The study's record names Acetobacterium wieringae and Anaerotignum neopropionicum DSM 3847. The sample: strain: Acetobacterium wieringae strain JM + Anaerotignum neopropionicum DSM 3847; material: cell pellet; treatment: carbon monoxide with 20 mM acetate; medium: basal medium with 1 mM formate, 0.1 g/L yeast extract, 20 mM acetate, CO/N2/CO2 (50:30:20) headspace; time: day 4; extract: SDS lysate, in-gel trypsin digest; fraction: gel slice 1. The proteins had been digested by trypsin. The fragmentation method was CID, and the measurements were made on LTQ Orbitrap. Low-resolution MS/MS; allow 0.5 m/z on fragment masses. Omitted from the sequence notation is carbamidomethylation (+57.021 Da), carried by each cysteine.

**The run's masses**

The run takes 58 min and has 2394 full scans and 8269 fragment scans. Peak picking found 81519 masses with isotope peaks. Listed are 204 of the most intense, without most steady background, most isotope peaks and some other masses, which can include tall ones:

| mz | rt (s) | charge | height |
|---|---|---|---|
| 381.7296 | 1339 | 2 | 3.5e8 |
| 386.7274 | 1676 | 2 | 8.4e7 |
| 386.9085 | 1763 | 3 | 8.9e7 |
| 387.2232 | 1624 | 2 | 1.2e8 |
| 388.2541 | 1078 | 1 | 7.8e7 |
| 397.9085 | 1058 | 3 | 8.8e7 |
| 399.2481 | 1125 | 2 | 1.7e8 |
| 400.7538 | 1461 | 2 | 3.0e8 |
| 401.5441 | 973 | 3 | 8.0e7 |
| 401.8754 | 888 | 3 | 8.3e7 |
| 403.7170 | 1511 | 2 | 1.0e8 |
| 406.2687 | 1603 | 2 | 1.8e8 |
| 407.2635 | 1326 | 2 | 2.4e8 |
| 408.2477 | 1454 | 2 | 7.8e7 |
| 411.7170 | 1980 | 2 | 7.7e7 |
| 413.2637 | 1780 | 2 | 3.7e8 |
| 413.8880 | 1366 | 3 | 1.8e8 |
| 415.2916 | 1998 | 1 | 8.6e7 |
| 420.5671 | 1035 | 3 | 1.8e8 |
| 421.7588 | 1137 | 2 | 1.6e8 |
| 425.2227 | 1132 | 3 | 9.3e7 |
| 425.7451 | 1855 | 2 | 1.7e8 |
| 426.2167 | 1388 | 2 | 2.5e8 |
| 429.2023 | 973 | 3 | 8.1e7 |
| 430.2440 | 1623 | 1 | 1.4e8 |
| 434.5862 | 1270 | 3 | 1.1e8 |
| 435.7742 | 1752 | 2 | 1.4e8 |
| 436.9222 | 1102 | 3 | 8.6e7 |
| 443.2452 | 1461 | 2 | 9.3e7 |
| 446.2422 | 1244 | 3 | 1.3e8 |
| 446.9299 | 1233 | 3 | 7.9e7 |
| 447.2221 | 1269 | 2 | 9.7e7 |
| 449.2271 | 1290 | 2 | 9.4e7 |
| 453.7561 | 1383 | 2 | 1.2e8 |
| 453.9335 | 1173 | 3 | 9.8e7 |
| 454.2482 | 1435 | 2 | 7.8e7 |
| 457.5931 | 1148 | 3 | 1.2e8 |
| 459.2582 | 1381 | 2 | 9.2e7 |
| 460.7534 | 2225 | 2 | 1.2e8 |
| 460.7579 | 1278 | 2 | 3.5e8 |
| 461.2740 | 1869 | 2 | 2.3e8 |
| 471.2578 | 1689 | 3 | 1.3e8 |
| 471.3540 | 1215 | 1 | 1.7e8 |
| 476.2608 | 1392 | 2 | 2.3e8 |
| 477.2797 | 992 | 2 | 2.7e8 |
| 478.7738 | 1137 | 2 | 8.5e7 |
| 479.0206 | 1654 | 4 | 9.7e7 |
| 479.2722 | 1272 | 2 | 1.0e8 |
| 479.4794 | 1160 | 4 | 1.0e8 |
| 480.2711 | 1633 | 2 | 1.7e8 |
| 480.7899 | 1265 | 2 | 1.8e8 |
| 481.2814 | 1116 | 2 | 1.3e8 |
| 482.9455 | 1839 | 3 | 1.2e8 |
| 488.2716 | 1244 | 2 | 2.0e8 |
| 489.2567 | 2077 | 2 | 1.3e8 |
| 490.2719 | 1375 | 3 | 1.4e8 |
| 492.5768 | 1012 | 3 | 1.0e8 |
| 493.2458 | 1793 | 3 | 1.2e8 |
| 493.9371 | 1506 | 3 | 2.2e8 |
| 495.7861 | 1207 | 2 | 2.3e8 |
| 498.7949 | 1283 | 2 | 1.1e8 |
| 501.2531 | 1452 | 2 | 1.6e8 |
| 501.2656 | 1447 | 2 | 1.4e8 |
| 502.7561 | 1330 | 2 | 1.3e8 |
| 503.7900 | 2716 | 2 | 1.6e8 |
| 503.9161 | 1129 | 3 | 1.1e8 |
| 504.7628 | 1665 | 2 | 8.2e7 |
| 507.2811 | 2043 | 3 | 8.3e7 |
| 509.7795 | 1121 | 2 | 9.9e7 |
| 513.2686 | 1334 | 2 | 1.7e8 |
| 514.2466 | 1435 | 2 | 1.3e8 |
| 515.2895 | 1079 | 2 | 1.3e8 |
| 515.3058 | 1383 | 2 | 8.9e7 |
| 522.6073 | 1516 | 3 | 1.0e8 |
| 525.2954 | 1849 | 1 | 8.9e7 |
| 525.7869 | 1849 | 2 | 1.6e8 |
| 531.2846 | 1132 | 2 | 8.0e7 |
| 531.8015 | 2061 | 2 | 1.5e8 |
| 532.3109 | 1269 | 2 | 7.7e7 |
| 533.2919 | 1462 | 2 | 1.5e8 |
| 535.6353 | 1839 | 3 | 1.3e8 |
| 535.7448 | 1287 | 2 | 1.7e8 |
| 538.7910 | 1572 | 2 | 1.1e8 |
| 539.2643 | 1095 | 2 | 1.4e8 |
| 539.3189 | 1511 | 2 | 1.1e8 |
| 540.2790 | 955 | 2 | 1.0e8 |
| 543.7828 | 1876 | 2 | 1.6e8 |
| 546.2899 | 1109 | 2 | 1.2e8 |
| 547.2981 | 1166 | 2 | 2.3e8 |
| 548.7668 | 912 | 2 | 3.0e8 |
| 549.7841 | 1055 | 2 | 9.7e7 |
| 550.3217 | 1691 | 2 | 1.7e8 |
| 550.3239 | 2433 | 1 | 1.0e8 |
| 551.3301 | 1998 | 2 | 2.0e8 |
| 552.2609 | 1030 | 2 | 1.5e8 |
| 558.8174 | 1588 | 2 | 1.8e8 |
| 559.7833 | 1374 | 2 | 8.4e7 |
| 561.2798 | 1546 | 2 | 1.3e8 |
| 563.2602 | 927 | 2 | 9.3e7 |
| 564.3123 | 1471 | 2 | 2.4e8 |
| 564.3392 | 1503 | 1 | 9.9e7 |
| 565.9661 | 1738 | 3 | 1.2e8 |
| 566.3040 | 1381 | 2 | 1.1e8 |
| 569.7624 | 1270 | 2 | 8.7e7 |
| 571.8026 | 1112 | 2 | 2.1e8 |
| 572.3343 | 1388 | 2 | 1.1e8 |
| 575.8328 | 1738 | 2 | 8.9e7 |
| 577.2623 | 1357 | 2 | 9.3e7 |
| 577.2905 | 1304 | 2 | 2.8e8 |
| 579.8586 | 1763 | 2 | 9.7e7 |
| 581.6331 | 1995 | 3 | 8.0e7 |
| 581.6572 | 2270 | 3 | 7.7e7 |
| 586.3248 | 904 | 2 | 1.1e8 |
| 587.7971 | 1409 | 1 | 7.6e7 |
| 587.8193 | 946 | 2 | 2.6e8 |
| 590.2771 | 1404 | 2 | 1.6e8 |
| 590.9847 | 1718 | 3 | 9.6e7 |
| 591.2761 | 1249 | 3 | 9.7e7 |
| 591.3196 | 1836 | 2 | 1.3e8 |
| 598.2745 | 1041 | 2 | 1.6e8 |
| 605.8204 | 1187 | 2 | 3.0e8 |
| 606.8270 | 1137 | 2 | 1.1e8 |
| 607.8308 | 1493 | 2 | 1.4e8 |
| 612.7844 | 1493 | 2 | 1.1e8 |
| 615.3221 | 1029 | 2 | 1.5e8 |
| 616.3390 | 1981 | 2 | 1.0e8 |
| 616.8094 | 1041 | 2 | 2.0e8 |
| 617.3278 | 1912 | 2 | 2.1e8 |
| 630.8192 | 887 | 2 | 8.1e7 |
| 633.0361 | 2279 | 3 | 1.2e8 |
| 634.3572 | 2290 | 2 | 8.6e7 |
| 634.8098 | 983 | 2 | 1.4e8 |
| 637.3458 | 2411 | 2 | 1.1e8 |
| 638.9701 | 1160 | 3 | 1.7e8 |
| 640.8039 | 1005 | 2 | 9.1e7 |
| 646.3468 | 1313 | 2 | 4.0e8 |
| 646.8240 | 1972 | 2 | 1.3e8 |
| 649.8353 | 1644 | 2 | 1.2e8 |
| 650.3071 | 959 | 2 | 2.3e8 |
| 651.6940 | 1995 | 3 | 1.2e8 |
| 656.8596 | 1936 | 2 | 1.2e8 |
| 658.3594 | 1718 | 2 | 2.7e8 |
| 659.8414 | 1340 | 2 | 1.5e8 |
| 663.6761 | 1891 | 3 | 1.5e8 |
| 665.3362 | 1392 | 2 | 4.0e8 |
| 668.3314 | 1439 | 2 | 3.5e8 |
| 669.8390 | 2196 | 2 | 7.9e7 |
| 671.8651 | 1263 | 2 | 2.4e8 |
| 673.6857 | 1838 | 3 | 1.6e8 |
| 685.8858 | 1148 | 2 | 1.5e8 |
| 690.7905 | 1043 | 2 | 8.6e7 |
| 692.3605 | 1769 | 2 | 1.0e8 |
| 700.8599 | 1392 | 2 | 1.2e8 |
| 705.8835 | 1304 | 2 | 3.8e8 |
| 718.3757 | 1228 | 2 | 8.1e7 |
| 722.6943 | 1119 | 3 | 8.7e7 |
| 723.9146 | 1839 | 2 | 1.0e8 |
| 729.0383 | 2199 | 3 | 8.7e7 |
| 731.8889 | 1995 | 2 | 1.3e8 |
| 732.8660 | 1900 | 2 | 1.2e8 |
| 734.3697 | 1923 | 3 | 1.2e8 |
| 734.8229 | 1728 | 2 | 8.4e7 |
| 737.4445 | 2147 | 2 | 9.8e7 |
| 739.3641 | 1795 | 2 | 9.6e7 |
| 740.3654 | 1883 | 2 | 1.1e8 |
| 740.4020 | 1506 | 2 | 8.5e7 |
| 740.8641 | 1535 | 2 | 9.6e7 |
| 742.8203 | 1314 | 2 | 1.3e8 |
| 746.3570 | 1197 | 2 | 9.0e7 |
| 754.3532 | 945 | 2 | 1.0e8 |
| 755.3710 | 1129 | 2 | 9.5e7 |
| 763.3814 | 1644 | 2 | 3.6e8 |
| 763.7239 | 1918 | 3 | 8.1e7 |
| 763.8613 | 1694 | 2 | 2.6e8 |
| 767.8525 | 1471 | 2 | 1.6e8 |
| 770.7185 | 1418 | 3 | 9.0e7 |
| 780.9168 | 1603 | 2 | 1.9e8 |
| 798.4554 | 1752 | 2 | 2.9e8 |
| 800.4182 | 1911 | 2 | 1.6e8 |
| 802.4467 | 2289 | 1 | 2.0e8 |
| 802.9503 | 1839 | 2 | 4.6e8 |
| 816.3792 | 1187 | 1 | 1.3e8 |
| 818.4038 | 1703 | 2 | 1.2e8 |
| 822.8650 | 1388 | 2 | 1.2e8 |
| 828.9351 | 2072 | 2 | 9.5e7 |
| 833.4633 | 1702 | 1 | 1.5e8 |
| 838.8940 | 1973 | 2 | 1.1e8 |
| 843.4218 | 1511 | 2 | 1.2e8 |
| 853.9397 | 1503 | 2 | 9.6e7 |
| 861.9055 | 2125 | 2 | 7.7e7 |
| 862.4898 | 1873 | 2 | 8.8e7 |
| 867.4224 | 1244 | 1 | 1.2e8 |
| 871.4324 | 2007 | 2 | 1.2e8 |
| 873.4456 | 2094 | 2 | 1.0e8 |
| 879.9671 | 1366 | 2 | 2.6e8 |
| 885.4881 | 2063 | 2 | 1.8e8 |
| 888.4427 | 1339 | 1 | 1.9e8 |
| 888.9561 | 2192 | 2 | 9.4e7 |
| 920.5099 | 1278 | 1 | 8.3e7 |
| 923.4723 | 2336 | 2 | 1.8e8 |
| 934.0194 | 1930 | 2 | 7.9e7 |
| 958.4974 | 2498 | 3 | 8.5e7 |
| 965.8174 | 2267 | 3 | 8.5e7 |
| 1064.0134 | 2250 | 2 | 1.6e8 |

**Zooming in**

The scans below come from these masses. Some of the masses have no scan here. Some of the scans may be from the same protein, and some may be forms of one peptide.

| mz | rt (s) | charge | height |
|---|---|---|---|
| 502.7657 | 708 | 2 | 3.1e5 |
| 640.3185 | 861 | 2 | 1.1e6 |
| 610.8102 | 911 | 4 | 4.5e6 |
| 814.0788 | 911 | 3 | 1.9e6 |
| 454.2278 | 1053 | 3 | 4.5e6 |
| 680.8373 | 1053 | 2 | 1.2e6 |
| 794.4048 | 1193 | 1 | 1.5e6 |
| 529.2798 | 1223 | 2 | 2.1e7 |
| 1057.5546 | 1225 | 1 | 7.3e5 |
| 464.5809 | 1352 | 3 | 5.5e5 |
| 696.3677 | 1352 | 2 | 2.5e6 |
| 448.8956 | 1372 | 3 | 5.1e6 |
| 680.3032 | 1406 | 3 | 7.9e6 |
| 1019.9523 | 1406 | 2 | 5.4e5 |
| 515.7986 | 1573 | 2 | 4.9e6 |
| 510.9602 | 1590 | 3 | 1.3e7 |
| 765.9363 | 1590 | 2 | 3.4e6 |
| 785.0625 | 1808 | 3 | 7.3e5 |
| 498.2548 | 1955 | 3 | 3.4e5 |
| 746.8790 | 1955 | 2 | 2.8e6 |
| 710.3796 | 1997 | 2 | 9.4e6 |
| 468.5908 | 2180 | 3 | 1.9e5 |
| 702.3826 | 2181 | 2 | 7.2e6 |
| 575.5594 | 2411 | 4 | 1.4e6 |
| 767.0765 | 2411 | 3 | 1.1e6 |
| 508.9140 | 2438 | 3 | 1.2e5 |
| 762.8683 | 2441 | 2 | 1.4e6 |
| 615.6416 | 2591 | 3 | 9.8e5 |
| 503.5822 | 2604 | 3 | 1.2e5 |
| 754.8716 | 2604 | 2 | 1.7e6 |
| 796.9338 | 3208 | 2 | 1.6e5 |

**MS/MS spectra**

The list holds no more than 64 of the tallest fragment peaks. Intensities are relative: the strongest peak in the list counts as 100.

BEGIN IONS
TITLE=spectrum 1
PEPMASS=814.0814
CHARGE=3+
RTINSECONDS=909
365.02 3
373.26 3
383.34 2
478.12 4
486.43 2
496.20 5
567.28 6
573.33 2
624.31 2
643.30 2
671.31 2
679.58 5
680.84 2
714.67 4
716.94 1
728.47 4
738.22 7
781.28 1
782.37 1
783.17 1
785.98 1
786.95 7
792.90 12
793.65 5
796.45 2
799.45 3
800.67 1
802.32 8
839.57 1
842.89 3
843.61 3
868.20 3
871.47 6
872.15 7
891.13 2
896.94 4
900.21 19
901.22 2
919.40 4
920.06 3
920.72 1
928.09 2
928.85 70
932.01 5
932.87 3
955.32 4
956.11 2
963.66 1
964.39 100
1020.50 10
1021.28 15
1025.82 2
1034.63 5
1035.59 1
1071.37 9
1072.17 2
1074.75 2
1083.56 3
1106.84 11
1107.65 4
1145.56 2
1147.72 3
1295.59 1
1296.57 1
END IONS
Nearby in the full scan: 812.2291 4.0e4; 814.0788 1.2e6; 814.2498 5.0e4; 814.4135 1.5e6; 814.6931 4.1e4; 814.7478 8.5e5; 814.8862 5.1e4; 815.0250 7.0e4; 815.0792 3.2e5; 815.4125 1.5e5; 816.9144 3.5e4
Fragment matches:
373.26,y3
728.47,y7
799.45,y8
1145.56,y11
573.33,y11²⁺
679.58,y13²⁺
842.89,y17²⁺
871.47,y18²⁺
900.21,y19²⁺
928.85,y20²⁺
964.39,y21²⁺
1020.50,y22²⁺
1071.37,y23²⁺
1106.84,y24²⁺
1083.56,b13
1295.59,b15
1034.63,b23²⁺
496.20,b5-H2O
567.28,b6-H2O
1296.57,b15+i
Likeliest peptide: EVATIAGGGGGGRPDM[+15.9949]AQAGGKLPEK
Est. probability: 0.99
Source protein: Alanine--tRNA ligase (alaS, A0A5D0WUJ6)

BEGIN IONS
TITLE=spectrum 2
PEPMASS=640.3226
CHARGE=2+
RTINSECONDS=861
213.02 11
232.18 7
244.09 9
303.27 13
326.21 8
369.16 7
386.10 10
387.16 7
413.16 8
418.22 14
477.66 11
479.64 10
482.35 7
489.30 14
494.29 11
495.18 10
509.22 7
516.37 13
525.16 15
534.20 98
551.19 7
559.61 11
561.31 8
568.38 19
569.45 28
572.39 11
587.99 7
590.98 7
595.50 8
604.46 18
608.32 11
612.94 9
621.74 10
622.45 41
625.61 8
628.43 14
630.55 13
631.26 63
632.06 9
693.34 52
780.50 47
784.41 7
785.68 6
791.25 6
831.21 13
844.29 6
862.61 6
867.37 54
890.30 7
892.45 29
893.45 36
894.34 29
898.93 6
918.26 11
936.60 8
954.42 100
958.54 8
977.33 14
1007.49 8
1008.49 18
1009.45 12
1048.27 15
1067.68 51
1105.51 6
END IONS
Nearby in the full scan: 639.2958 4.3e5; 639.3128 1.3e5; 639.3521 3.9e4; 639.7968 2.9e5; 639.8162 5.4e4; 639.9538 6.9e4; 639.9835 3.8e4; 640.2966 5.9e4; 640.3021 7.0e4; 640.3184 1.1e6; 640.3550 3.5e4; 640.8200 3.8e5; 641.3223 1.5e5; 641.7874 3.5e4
Fragment matches:
232.18,y2
303.27,y3
418.22,y4
489.30,y5
693.34,y7
780.50,y8
867.37,y9
954.42,y10
477.66,y10²⁺
1067.68,y11
534.20,y11²⁺
590.98,y12²⁺
326.21,b3
413.16,b4
862.61,b9
1105.51,b12
482.35,b5-H2O
569.45,b6-H2O
631.26,p-H2O²⁺
Likeliest peptide: VIISSSGM[+15.9949]ADAGR
Est. probability: 0.99
Source protein: MBL fold metallo-hydrolase (LNN31_10925, A0ABY6HBH0)

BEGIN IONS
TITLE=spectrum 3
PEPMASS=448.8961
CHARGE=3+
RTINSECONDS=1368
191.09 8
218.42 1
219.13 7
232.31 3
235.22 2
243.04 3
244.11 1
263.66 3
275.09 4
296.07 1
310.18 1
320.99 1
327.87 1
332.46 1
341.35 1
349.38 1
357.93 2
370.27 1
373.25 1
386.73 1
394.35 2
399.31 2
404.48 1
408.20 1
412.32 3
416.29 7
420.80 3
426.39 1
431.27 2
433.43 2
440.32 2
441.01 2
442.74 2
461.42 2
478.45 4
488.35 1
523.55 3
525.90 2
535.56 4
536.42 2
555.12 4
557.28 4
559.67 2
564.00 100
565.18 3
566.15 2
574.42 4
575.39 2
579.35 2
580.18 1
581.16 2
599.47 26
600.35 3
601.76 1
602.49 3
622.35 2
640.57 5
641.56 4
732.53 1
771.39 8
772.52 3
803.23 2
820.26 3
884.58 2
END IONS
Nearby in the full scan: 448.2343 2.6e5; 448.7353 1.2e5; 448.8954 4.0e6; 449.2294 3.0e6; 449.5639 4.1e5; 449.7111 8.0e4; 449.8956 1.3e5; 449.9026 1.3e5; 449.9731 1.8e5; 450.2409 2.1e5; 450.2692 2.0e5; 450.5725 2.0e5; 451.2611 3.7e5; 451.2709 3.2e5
Fragment matches:
275.09,y2
412.32,y3
771.39,y6
478.45,y8²⁺
564.00,y10²⁺
599.47,y11²⁺
219.13,b2
461.42,b5
574.42,b6
820.26,b8
191.09,a2
772.52,y6+i
Likeliest peptide: FAGNAIMDIHQK
Est. probability: 0.99
Source protein: Alanine--tRNA ligase (alaS, A0A5D0WUJ6)

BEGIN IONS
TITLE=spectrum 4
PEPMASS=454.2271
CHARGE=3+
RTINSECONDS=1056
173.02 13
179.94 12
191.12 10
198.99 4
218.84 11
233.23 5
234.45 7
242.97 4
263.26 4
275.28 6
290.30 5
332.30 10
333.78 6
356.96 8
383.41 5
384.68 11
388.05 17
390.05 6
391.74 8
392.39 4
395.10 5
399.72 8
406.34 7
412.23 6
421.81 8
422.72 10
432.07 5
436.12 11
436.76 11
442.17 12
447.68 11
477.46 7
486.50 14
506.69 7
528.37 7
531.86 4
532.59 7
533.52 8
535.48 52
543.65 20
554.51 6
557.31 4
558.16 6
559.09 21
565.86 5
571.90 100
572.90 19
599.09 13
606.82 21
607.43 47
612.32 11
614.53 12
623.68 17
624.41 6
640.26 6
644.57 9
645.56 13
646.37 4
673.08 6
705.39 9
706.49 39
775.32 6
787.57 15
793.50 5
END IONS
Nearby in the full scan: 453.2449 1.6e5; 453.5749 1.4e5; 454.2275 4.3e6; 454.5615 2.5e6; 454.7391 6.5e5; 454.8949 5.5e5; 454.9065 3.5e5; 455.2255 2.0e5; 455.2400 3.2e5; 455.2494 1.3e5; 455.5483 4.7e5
Against scan 3, this peptide measures about 15.99 Da heavier. Shared peaks include scan 3's y2 and y3. Moved by the same mass, divided by the ion's charge: that scan's y6 to 787.57, y8²⁺ to 486.50, y10²⁺ to 571.90, y11²⁺ to 607.43.
Fragment matches:
275.28,y2
412.23,y3
640.26,y5
787.57,y6
486.50,y8²⁺
571.90,y10²⁺
607.43,y11²⁺
390.05,b4
191.12,a2
543.65,y9²⁺ or b10²⁺
Likeliest peptide: FAGNAIM[+15.9949]DIHQK
Est. probability: 0.99
Source protein: Alanine--tRNA ligase (alaS, A0A5D0WUJ6)

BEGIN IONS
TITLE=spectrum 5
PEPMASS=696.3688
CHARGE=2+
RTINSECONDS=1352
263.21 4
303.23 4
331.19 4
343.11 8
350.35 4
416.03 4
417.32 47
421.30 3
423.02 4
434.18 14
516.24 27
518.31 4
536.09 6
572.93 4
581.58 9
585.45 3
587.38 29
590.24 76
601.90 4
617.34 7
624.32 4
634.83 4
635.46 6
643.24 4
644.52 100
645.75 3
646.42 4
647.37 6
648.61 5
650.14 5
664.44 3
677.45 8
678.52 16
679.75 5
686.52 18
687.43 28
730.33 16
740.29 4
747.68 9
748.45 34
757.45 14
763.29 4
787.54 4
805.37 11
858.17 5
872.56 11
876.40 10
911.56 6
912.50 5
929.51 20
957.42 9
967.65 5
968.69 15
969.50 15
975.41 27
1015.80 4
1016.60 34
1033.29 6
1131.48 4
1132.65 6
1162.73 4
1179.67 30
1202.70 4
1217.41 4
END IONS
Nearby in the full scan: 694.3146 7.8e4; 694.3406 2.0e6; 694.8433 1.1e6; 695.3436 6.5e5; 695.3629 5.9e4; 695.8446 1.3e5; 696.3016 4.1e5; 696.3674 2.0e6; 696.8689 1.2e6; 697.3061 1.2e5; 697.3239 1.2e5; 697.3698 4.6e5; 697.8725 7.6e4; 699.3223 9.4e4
Fragment matches:
303.23,y2
417.32,y3
516.24,y4
587.38,y5
644.52,y6
757.45,y7
872.56,y8
929.51,y9
1016.60,y10
1179.67,y11
590.24,y11²⁺
635.46,b6
748.45,b7
805.37,b8
876.40,b9
975.41,b10
911.56,y9-H2O
1162.73,y11-NH3
581.58,y11-H2O²⁺
617.34,b6-H2O
730.33,b7-H2O
787.54,b8-H2O
957.42,b10-H2O
687.43,p-H2O²⁺
Likeliest peptide: LVYSGDIGAVNQR
Est. probability: 0.99
Source protein: MBL fold metallo-hydrolase (LNN31_10925, A0ABY6HBH0)

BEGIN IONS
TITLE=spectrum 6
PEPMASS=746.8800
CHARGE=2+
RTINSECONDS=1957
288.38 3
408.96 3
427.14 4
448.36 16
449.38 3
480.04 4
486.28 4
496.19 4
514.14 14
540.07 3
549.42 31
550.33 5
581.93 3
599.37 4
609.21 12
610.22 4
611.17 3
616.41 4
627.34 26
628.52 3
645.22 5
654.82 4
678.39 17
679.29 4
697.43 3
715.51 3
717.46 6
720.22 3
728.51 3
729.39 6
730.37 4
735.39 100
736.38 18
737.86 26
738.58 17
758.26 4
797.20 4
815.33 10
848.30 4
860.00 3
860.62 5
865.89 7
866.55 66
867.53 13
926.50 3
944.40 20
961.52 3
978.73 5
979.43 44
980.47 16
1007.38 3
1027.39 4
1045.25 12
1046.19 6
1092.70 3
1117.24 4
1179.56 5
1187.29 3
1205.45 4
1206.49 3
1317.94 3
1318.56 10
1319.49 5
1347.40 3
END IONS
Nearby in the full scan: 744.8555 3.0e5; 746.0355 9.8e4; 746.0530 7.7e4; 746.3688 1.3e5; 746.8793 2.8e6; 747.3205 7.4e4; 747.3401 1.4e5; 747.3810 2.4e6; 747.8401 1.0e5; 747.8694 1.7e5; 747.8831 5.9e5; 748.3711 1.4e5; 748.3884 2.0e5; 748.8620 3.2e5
Fragment matches:
448.36,y3
549.42,y4
678.39,y5
735.39,y6
866.55,y7
979.43,y8
1092.70,y9
1179.56,y10
654.82,y11²⁺
514.14,b5
627.34,b6
758.26,b7
815.33,b8
944.40,b9
1045.25,b10
1205.45,b11
1318.56,b12
848.30,y7-H2O
961.52,y8-H2O
496.19,b5-H2O
609.21,b6-H2O
926.50,b9-H2O
1027.39,b10-H2O
486.28,a5
599.37,a6
737.86,p-H2O²⁺
449.38,y3+i
550.33,y4+i
610.22,b6-H2O+i
628.52,b6+i
679.29,y5+i
736.38,y6+i
867.53,y7+i
980.47,y8+i
1046.19,b10+i
1206.49,b11+i
1319.49,b12+i
Likeliest peptide: LAESLIMGETCIR
Est. probability: 0.99
Source protein: Alanine--tRNA ligase (alaS, A0A5D0WUJ6)

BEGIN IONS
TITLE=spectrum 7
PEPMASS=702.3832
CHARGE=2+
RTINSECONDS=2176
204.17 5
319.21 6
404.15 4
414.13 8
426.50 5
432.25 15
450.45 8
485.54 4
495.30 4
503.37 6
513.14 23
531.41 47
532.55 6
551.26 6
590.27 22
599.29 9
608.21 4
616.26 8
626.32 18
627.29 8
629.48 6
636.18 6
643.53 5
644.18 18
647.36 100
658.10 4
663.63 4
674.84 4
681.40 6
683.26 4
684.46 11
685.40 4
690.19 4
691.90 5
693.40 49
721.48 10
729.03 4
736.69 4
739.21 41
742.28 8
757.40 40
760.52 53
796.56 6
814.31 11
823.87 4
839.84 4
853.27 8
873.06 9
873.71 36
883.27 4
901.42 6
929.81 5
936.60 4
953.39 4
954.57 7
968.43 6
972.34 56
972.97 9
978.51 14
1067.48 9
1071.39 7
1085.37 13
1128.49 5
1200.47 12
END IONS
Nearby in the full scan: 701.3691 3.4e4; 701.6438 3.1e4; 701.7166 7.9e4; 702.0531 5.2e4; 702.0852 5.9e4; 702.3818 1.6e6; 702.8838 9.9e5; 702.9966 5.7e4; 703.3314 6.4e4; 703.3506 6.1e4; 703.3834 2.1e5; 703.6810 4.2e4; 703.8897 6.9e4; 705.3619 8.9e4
Fragment matches:
204.17,y2
319.21,y3
590.27,y6
647.36,y7
760.52,y8
873.71,y9
1128.49,y12
531.41,b6
644.18,b7
757.40,b8
814.31,b9
901.42,b10
1085.37,b12
1200.47,b13
742.28,y8-H2O
599.29,y13-H2O²⁺
513.14,b6-H2O
626.32,b7-H2O
796.56,b9-H2O
1067.48,b12-H2O
404.15,a5
432.25,y4 or b5
972.34,y10 or b11
693.40,p-H2O²⁺
532.55,b6+i
627.29,b7-H2O+i
Likeliest peptide: MGSGVVLLGSALDGK
Est. probability: 0.99
Source protein: Alanine--tRNA ligase (alaS, A0A5D0WUJ6)

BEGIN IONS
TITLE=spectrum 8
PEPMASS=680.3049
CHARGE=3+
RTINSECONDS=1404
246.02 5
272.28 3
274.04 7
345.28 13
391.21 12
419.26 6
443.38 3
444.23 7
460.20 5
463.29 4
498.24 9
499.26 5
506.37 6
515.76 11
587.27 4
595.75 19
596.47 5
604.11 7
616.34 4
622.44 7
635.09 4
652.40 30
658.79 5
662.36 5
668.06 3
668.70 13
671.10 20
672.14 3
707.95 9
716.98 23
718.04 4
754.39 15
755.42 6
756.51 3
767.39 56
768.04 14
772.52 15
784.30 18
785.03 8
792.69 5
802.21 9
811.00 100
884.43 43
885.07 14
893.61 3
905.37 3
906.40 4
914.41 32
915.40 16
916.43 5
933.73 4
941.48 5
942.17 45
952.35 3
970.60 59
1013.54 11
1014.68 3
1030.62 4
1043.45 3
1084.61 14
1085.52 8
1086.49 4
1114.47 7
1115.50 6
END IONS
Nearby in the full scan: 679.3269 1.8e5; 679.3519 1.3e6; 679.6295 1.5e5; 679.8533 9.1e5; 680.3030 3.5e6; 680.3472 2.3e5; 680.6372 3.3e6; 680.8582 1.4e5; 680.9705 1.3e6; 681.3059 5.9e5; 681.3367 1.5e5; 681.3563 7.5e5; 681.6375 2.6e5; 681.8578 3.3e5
Fragment matches:
1030.62,y10
515.76,y10²⁺
595.75,y11²⁺
652.40,y12²⁺
716.98,y13²⁺
884.43,y16²⁺
942.17,y17²⁺
970.60,y18²⁺
272.28,b3
1013.54,y10-NH3
707.95,y13-H2O²⁺
391.21,a4
767.39,y14²⁺ or b14²⁺
811.00,y15²⁺ or b15²⁺
1014.68,y10-NH3+i
Likeliest peptide: VGDFSTELCGGCHISNSAK
Est. probability: 0.99
Source protein: Alanine--tRNA ligase (alaS, A0A5D0WUJ6)

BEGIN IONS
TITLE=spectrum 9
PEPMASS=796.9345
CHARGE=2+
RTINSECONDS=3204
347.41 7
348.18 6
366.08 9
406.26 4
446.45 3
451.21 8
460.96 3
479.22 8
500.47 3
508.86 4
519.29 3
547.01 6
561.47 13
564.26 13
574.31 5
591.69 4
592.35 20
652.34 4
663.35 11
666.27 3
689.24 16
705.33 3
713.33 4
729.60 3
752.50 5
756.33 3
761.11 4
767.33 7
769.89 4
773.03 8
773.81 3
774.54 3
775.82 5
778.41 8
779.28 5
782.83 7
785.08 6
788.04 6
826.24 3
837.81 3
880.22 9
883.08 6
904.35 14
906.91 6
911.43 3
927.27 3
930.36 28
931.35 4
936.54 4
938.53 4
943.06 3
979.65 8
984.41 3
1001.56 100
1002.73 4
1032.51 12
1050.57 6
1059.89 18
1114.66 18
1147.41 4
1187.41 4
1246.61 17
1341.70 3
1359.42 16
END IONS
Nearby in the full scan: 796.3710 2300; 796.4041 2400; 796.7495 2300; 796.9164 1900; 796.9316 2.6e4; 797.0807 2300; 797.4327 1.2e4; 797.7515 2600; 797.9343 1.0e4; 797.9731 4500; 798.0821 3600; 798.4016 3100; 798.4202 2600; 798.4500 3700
Fragment matches:
561.47,y5
689.24,y6
930.36,y8
1001.56,y9
1114.66,y10
366.08,b3
479.22,b4
592.35,b5
663.35,b6
904.35,b8
1032.51,b9
1147.41,b10
1246.61,b11
574.31,b5-H2O
1341.70,b12-H2O
451.21,a4
564.26,a5
788.04,p-H2O²⁺
931.35,y8+i
1002.73,y9+i
Likeliest peptide: YSDLIAQIQDVLSK
Est. probability: 0.99
Source protein: 2,3-diketo-L-gulonate-binding periplasmic protein YiaO (yiaO_2, A0A136WDZ7, Anaerotignum neopropionicum)

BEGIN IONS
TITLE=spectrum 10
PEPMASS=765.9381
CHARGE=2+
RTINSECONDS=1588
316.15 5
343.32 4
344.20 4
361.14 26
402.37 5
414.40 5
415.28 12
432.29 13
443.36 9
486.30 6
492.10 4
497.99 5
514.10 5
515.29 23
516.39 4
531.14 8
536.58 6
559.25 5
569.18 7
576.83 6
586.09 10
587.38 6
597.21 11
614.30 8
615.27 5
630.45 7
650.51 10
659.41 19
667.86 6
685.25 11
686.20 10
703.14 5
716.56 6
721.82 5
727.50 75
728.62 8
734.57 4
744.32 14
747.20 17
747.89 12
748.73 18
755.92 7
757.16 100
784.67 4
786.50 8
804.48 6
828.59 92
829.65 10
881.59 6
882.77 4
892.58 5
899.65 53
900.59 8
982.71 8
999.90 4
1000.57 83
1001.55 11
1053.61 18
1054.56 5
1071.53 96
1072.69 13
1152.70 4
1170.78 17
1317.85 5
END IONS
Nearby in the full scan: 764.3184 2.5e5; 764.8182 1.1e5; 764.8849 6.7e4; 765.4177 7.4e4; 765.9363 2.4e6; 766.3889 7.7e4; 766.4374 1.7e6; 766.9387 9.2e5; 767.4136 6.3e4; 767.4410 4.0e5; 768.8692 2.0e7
Fragment matches:
402.37,y3
515.29,y4
630.45,y5
727.50,y6
828.59,y7
899.65,y8
1000.57,y9
1071.53,y10
1170.78,y11
586.09,y11²⁺
1317.85,y12
659.41,y12²⁺
716.56,y13²⁺
361.14,b3
531.14,b5
804.48,b8
881.59,y8-H2O
982.71,y9-H2O
1053.61,y10-H2O
1152.70,y11-H2O
650.51,y12-H2O²⁺
343.32,b3-H2O
344.20,b3-NH3
443.36,b4-NH3
614.30,b6-H2O
685.25,b7-H2O
786.50,b8-H2O
432.29,a4
757.16,p-H2O²⁺
516.39,y4+i
728.62,y6+i
829.65,y7+i
882.77,y8-H2O+i
900.59,y8+i
1001.55,y9+i
1072.69,y10+i
Likeliest peptide: VNFVATATPDIVKR
Est. probability: 0.99
Source protein: Alanine--tRNA ligase (alaS, A0A5D0WUJ6)

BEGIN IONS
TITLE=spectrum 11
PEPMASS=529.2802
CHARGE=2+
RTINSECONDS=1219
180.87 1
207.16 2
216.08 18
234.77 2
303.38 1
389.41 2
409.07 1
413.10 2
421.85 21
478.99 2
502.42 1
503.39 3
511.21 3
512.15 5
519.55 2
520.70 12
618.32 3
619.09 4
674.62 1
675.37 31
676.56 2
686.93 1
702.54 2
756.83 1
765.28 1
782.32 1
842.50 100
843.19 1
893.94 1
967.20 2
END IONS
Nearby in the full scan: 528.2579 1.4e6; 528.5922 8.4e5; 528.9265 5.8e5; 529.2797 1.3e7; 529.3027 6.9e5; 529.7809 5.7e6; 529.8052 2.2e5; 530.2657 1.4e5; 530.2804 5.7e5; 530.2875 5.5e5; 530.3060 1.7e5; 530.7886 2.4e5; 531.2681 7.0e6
Fragment matches:
842.50,y7
421.85,y7²⁺
216.08,b2
Likeliest peptide: TNPDQLLEK
Est. probability: 0.99
Source protein: Alanine--tRNA ligase (alaS, A0A5D0WUJ6)

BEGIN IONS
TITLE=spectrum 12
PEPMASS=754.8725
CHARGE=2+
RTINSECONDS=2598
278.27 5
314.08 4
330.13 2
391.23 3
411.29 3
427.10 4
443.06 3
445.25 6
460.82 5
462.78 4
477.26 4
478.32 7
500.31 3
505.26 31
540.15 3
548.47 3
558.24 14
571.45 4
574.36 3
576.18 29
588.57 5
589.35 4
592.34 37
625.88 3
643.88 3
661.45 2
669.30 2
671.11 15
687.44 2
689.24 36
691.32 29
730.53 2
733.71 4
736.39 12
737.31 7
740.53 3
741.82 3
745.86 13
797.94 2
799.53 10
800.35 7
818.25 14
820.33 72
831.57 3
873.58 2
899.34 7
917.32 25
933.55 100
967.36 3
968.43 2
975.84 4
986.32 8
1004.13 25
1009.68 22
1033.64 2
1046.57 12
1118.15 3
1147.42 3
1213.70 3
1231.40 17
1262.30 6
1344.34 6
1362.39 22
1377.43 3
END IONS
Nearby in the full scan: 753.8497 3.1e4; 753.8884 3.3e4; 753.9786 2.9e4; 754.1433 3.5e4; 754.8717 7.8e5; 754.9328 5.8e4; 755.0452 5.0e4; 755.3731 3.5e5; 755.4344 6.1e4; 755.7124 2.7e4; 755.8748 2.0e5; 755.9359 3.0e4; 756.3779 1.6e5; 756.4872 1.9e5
Fragment matches:
278.27,y2
391.23,y3
505.26,y4
592.34,y5
691.32,y6
820.33,y7
933.55,y8
1046.57,y9
1147.42,y10
576.18,b5
689.24,b6
818.25,b7
917.32,b8
1004.13,b9
1231.40,b11
1362.39,b12
445.25,b4-H2O
558.24,b5-H2O
671.11,b6-H2O
899.34,b8-H2O
986.32,b9-H2O
745.86,p-H2O²⁺
Likeliest peptide: MDDTLIEVSNLMK
Est. probability: 0.99
Source protein: Alanine--tRNA ligase (alaS, A0A5D0WUJ6)

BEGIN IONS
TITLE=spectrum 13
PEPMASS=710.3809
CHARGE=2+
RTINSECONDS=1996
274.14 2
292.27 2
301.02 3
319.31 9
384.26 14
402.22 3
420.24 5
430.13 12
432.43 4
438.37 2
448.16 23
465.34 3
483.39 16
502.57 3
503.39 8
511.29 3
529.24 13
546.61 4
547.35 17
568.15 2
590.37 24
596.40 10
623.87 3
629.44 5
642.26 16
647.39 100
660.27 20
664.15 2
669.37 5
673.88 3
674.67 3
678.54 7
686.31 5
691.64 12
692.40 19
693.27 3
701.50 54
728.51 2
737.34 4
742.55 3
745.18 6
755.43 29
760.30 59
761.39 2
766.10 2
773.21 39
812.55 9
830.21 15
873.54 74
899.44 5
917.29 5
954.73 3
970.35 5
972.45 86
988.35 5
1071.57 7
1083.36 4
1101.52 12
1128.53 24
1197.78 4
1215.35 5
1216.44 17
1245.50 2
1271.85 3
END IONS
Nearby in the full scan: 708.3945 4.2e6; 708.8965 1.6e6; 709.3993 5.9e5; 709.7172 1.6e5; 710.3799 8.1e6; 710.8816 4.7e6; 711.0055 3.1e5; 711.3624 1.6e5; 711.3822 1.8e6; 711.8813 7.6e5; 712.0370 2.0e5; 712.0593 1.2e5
Relative to scan 7, this peptide measures about 16.00 Da heavier. Recurring here: that scan's y3, y6, y7, y8, y9 and y12. Moved by the same mass: that scan's b6 to 547.35, b7 to 660.27, b8 to 773.21, b9 to 830.21, b10 to 917.29.
Fragment matches:
319.31,y3
503.39,y5
590.37,y6
647.39,y7
760.30,y8
873.54,y9
972.45,y10
1071.57,y11
1128.53,y12
448.16,b5
547.35,b6
660.27,b7
773.21,b8
830.21,b9
917.29,b10
988.35,b11
1101.52,b12
1216.44,b13
301.02,y3-H2O
274.14,b3-H2O
430.13,b5-H2O
529.24,b6-H2O
642.26,b7-H2O
755.43,b8-H2O
812.55,b9-H2O
899.44,b10-H2O
970.35,b11-H2O
420.24,a5
701.50,p-H2O²⁺
761.39,y8+i
Likeliest peptide: M[+15.9949]GSGVVLLGSALDGK
Est. probability: 0.99
Source protein: Alanine--tRNA ligase (alaS, A0A5D0WUJ6)

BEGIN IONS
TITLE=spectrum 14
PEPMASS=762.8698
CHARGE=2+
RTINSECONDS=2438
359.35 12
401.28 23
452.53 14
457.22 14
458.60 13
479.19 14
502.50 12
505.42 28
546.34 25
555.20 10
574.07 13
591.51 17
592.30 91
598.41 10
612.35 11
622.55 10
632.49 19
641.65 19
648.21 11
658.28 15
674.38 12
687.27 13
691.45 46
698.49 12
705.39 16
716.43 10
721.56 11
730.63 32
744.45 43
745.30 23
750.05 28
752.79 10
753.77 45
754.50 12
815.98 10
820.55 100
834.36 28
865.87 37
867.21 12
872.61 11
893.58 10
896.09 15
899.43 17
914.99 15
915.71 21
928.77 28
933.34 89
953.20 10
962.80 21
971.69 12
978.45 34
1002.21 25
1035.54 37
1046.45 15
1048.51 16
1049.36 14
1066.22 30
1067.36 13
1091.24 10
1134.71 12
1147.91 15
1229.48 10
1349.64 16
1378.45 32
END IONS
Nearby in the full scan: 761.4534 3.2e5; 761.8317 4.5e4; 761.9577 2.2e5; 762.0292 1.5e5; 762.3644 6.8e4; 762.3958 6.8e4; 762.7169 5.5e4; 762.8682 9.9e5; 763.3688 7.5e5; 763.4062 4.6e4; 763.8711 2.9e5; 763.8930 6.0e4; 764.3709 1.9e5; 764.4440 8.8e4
Against scan 12, this peptide measures about 15.99 Da heavier. Shared peaks include scan 12's y4, y6, y7 and y9. Moved by the same mass: that scan's b6 to 705.39, b7 to 834.36, b12 to 1378.45.
Fragment matches:
505.42,y4
691.45,y6
820.55,y7
1046.45,y9
479.19,b4
705.39,b6
834.36,b7
1378.45,b12
674.38,y6-NH3
687.27,b6-H2O
1229.48,b11-H2O
592.30,y5 or b5
933.34,y8 or b8
753.77,p-H2O²⁺
Likeliest peptide: M[+15.9949]DDTLIEVSNLMK
Est. probability: 0.99
Source protein: Alanine--tRNA ligase (alaS, A0A5D0WUJ6)

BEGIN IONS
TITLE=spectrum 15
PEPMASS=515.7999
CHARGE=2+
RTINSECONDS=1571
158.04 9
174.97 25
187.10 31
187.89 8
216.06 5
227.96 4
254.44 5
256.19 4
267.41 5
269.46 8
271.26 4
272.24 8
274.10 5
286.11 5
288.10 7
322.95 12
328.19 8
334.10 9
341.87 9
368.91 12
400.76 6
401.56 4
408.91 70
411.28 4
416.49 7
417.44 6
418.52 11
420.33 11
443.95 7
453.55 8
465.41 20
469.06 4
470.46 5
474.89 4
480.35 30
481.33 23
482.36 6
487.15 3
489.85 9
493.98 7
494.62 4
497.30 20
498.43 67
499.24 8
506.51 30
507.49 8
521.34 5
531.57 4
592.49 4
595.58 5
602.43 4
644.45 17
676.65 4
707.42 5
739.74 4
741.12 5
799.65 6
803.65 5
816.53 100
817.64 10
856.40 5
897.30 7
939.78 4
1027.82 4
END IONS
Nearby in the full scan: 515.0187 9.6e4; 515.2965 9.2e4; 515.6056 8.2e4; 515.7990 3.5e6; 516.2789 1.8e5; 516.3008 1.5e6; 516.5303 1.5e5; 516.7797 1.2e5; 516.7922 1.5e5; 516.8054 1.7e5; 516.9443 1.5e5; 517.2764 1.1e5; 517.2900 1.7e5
Fragment matches:
174.97,y1
418.52,y3
644.45,y5
322.95,y5²⁺
816.53,y7
408.91,y7²⁺
465.41,y8²⁺
856.40,b8
158.04,y1-NH3
187.10,a2
817.64,y7+i
Likeliest peptide: TIGDLLKDR
Est. probability: 0.99
Source protein: Alanine--tRNA ligase (alaS, A0A5D0WUJ6)

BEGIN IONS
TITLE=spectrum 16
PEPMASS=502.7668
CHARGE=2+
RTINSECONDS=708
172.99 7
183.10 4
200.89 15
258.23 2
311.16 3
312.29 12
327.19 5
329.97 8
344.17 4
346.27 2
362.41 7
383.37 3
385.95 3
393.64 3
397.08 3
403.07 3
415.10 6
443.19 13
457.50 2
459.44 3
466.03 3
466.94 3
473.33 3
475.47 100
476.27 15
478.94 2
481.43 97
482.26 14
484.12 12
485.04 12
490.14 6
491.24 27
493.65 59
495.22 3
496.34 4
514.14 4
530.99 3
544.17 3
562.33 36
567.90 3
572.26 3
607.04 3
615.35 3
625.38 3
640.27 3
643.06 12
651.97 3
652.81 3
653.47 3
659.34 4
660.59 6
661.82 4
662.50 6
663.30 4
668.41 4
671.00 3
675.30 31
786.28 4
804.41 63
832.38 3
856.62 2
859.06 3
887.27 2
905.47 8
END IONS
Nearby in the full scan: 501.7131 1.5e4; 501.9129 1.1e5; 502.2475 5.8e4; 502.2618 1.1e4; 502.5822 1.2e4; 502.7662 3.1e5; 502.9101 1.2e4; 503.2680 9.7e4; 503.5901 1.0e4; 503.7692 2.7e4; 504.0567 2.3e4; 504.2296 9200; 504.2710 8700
Fragment matches:
491.24,y4
562.33,y5
675.30,y6
804.41,y7
905.47,y8
200.89,b2
329.97,b3
443.19,b4
514.14,b5
643.06,b6
344.17,y3-H2O
544.17,y5-H2O
786.28,y7-H2O
183.10,b2-H2O
312.29,b3-H2O
496.34,b5-H2O
625.38,b6-H2O
493.65,p-H2O²⁺
Likeliest peptide: VTELAETNK
Est. probability: 0.99
Source protein: Alanine--tRNA ligase (alaS, A0A5D0WUJ6)

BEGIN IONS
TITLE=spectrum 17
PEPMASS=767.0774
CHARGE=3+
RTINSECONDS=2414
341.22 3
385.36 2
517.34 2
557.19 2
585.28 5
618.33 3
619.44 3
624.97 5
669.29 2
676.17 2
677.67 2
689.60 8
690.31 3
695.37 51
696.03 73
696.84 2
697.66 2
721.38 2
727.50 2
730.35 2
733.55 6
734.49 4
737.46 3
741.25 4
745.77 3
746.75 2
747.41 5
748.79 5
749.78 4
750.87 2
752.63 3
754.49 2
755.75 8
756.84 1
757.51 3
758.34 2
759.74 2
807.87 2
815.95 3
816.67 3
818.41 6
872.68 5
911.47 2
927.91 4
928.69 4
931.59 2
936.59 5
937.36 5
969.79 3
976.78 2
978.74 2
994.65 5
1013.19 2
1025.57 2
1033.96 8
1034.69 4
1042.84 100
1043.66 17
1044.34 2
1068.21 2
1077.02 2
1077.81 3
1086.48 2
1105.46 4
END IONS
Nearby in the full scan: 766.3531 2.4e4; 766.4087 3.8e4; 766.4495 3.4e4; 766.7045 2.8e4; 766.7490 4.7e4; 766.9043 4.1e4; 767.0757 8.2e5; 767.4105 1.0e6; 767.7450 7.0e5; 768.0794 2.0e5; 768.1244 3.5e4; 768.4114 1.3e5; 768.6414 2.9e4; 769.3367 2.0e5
Fragment matches:
618.33,y5
747.41,y6
818.41,y7
815.95,y14²⁺
872.68,y15²⁺
936.59,y16²⁺
1042.84,y18²⁺
669.29,b6
1077.02,b19²⁺
695.37,y12²⁺ or y18³⁺
1033.96,y18-H2O²⁺ or y18-NH3²⁺
Likeliest peptide: TNPDQLLEKVTELAETNKQK
Est. probability: 0.99
Source protein: Alanine--tRNA ligase (alaS, A0A5D0WUJ6)

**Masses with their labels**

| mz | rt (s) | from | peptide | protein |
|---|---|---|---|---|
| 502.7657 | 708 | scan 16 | VTELAETNK | alaS |
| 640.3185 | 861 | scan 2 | VIISSSGM[+15.9949]ADAGR | MBL fold metallo-hydrolase (A0ABY6HBH0) |
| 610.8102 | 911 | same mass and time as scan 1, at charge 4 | EVATIAGGGGGGRPDM[+15.9949]AQAGGKLPEK | alaS |
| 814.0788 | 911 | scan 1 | EVATIAGGGGGGRPDM[+15.9949]AQAGGKLPEK | alaS |
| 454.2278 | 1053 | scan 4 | FAGNAIM[+15.9949]DIHQK | alaS |
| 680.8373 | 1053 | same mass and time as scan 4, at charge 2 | FAGNAIM[+15.9949]DIHQK | alaS |
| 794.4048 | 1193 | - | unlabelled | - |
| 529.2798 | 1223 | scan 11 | TNPDQLLEK | alaS |
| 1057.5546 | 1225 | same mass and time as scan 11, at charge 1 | TNPDQLLEK | alaS |
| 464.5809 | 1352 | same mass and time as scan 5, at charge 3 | LVYSGDIGAVNQR | MBL fold metallo-hydrolase (A0ABY6HBH0) |
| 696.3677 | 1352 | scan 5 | LVYSGDIGAVNQR | MBL fold metallo-hydrolase (A0ABY6HBH0) |
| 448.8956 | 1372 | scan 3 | FAGNAIMDIHQK | alaS |
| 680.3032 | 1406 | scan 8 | VGDFSTELCGGCHISNSAK | alaS |
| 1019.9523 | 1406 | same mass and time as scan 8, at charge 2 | VGDFSTELCGGCHISNSAK | alaS |
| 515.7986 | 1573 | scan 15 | TIGDLLKDR | alaS |
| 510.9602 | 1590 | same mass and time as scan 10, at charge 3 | VNFVATATPDIVKR | alaS |
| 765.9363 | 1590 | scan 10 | VNFVATATPDIVKR | alaS |
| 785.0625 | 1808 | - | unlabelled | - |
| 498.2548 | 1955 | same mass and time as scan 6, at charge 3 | LAESLIMGETCIR | alaS |
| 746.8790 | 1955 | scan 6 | LAESLIMGETCIR | alaS |
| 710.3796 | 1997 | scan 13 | M[+15.9949]GSGVVLLGSALDGK | alaS |
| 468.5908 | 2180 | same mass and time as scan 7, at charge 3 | MGSGVVLLGSALDGK | alaS |
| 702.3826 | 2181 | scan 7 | MGSGVVLLGSALDGK | alaS |
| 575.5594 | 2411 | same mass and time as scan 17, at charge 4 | TNPDQLLEKVTELAETNKQK | alaS |
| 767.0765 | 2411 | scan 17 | TNPDQLLEKVTELAETNKQK | alaS |
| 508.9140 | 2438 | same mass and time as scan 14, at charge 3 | M[+15.9949]DDTLIEVSNLMK | alaS |
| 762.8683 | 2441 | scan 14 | M[+15.9949]DDTLIEVSNLMK | alaS |
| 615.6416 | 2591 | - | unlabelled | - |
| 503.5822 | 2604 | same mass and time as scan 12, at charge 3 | MDDTLIEVSNLMK | alaS |
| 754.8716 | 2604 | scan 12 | MDDTLIEVSNLMK | alaS |
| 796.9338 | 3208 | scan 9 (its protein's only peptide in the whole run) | YSDLIAQIQDVLSK | 2,3-diketo-L-gulonate-binding periplasmic protein YiaO (A0A136WDZ7) (rests on one peptide) |

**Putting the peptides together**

- Scans 1, 3, 4, 6, 7, 8, 10, 11, 12, 13, 14, 15, 16 and 17: 11 peptides of Alanine--tRNA ligase (alaS, A0A5D0WUJ6). These scans cover residues 660-678, 712-744, 755-766, 790-827 and 837-875 of its 879 residues.
- Scans 2 and 5: 2 peptides of MBL fold metallo-hydrolase (LNN31_10925, A0ABY6HBH0). These scans cover residues 182-194 and 340-352 of its 545 residues.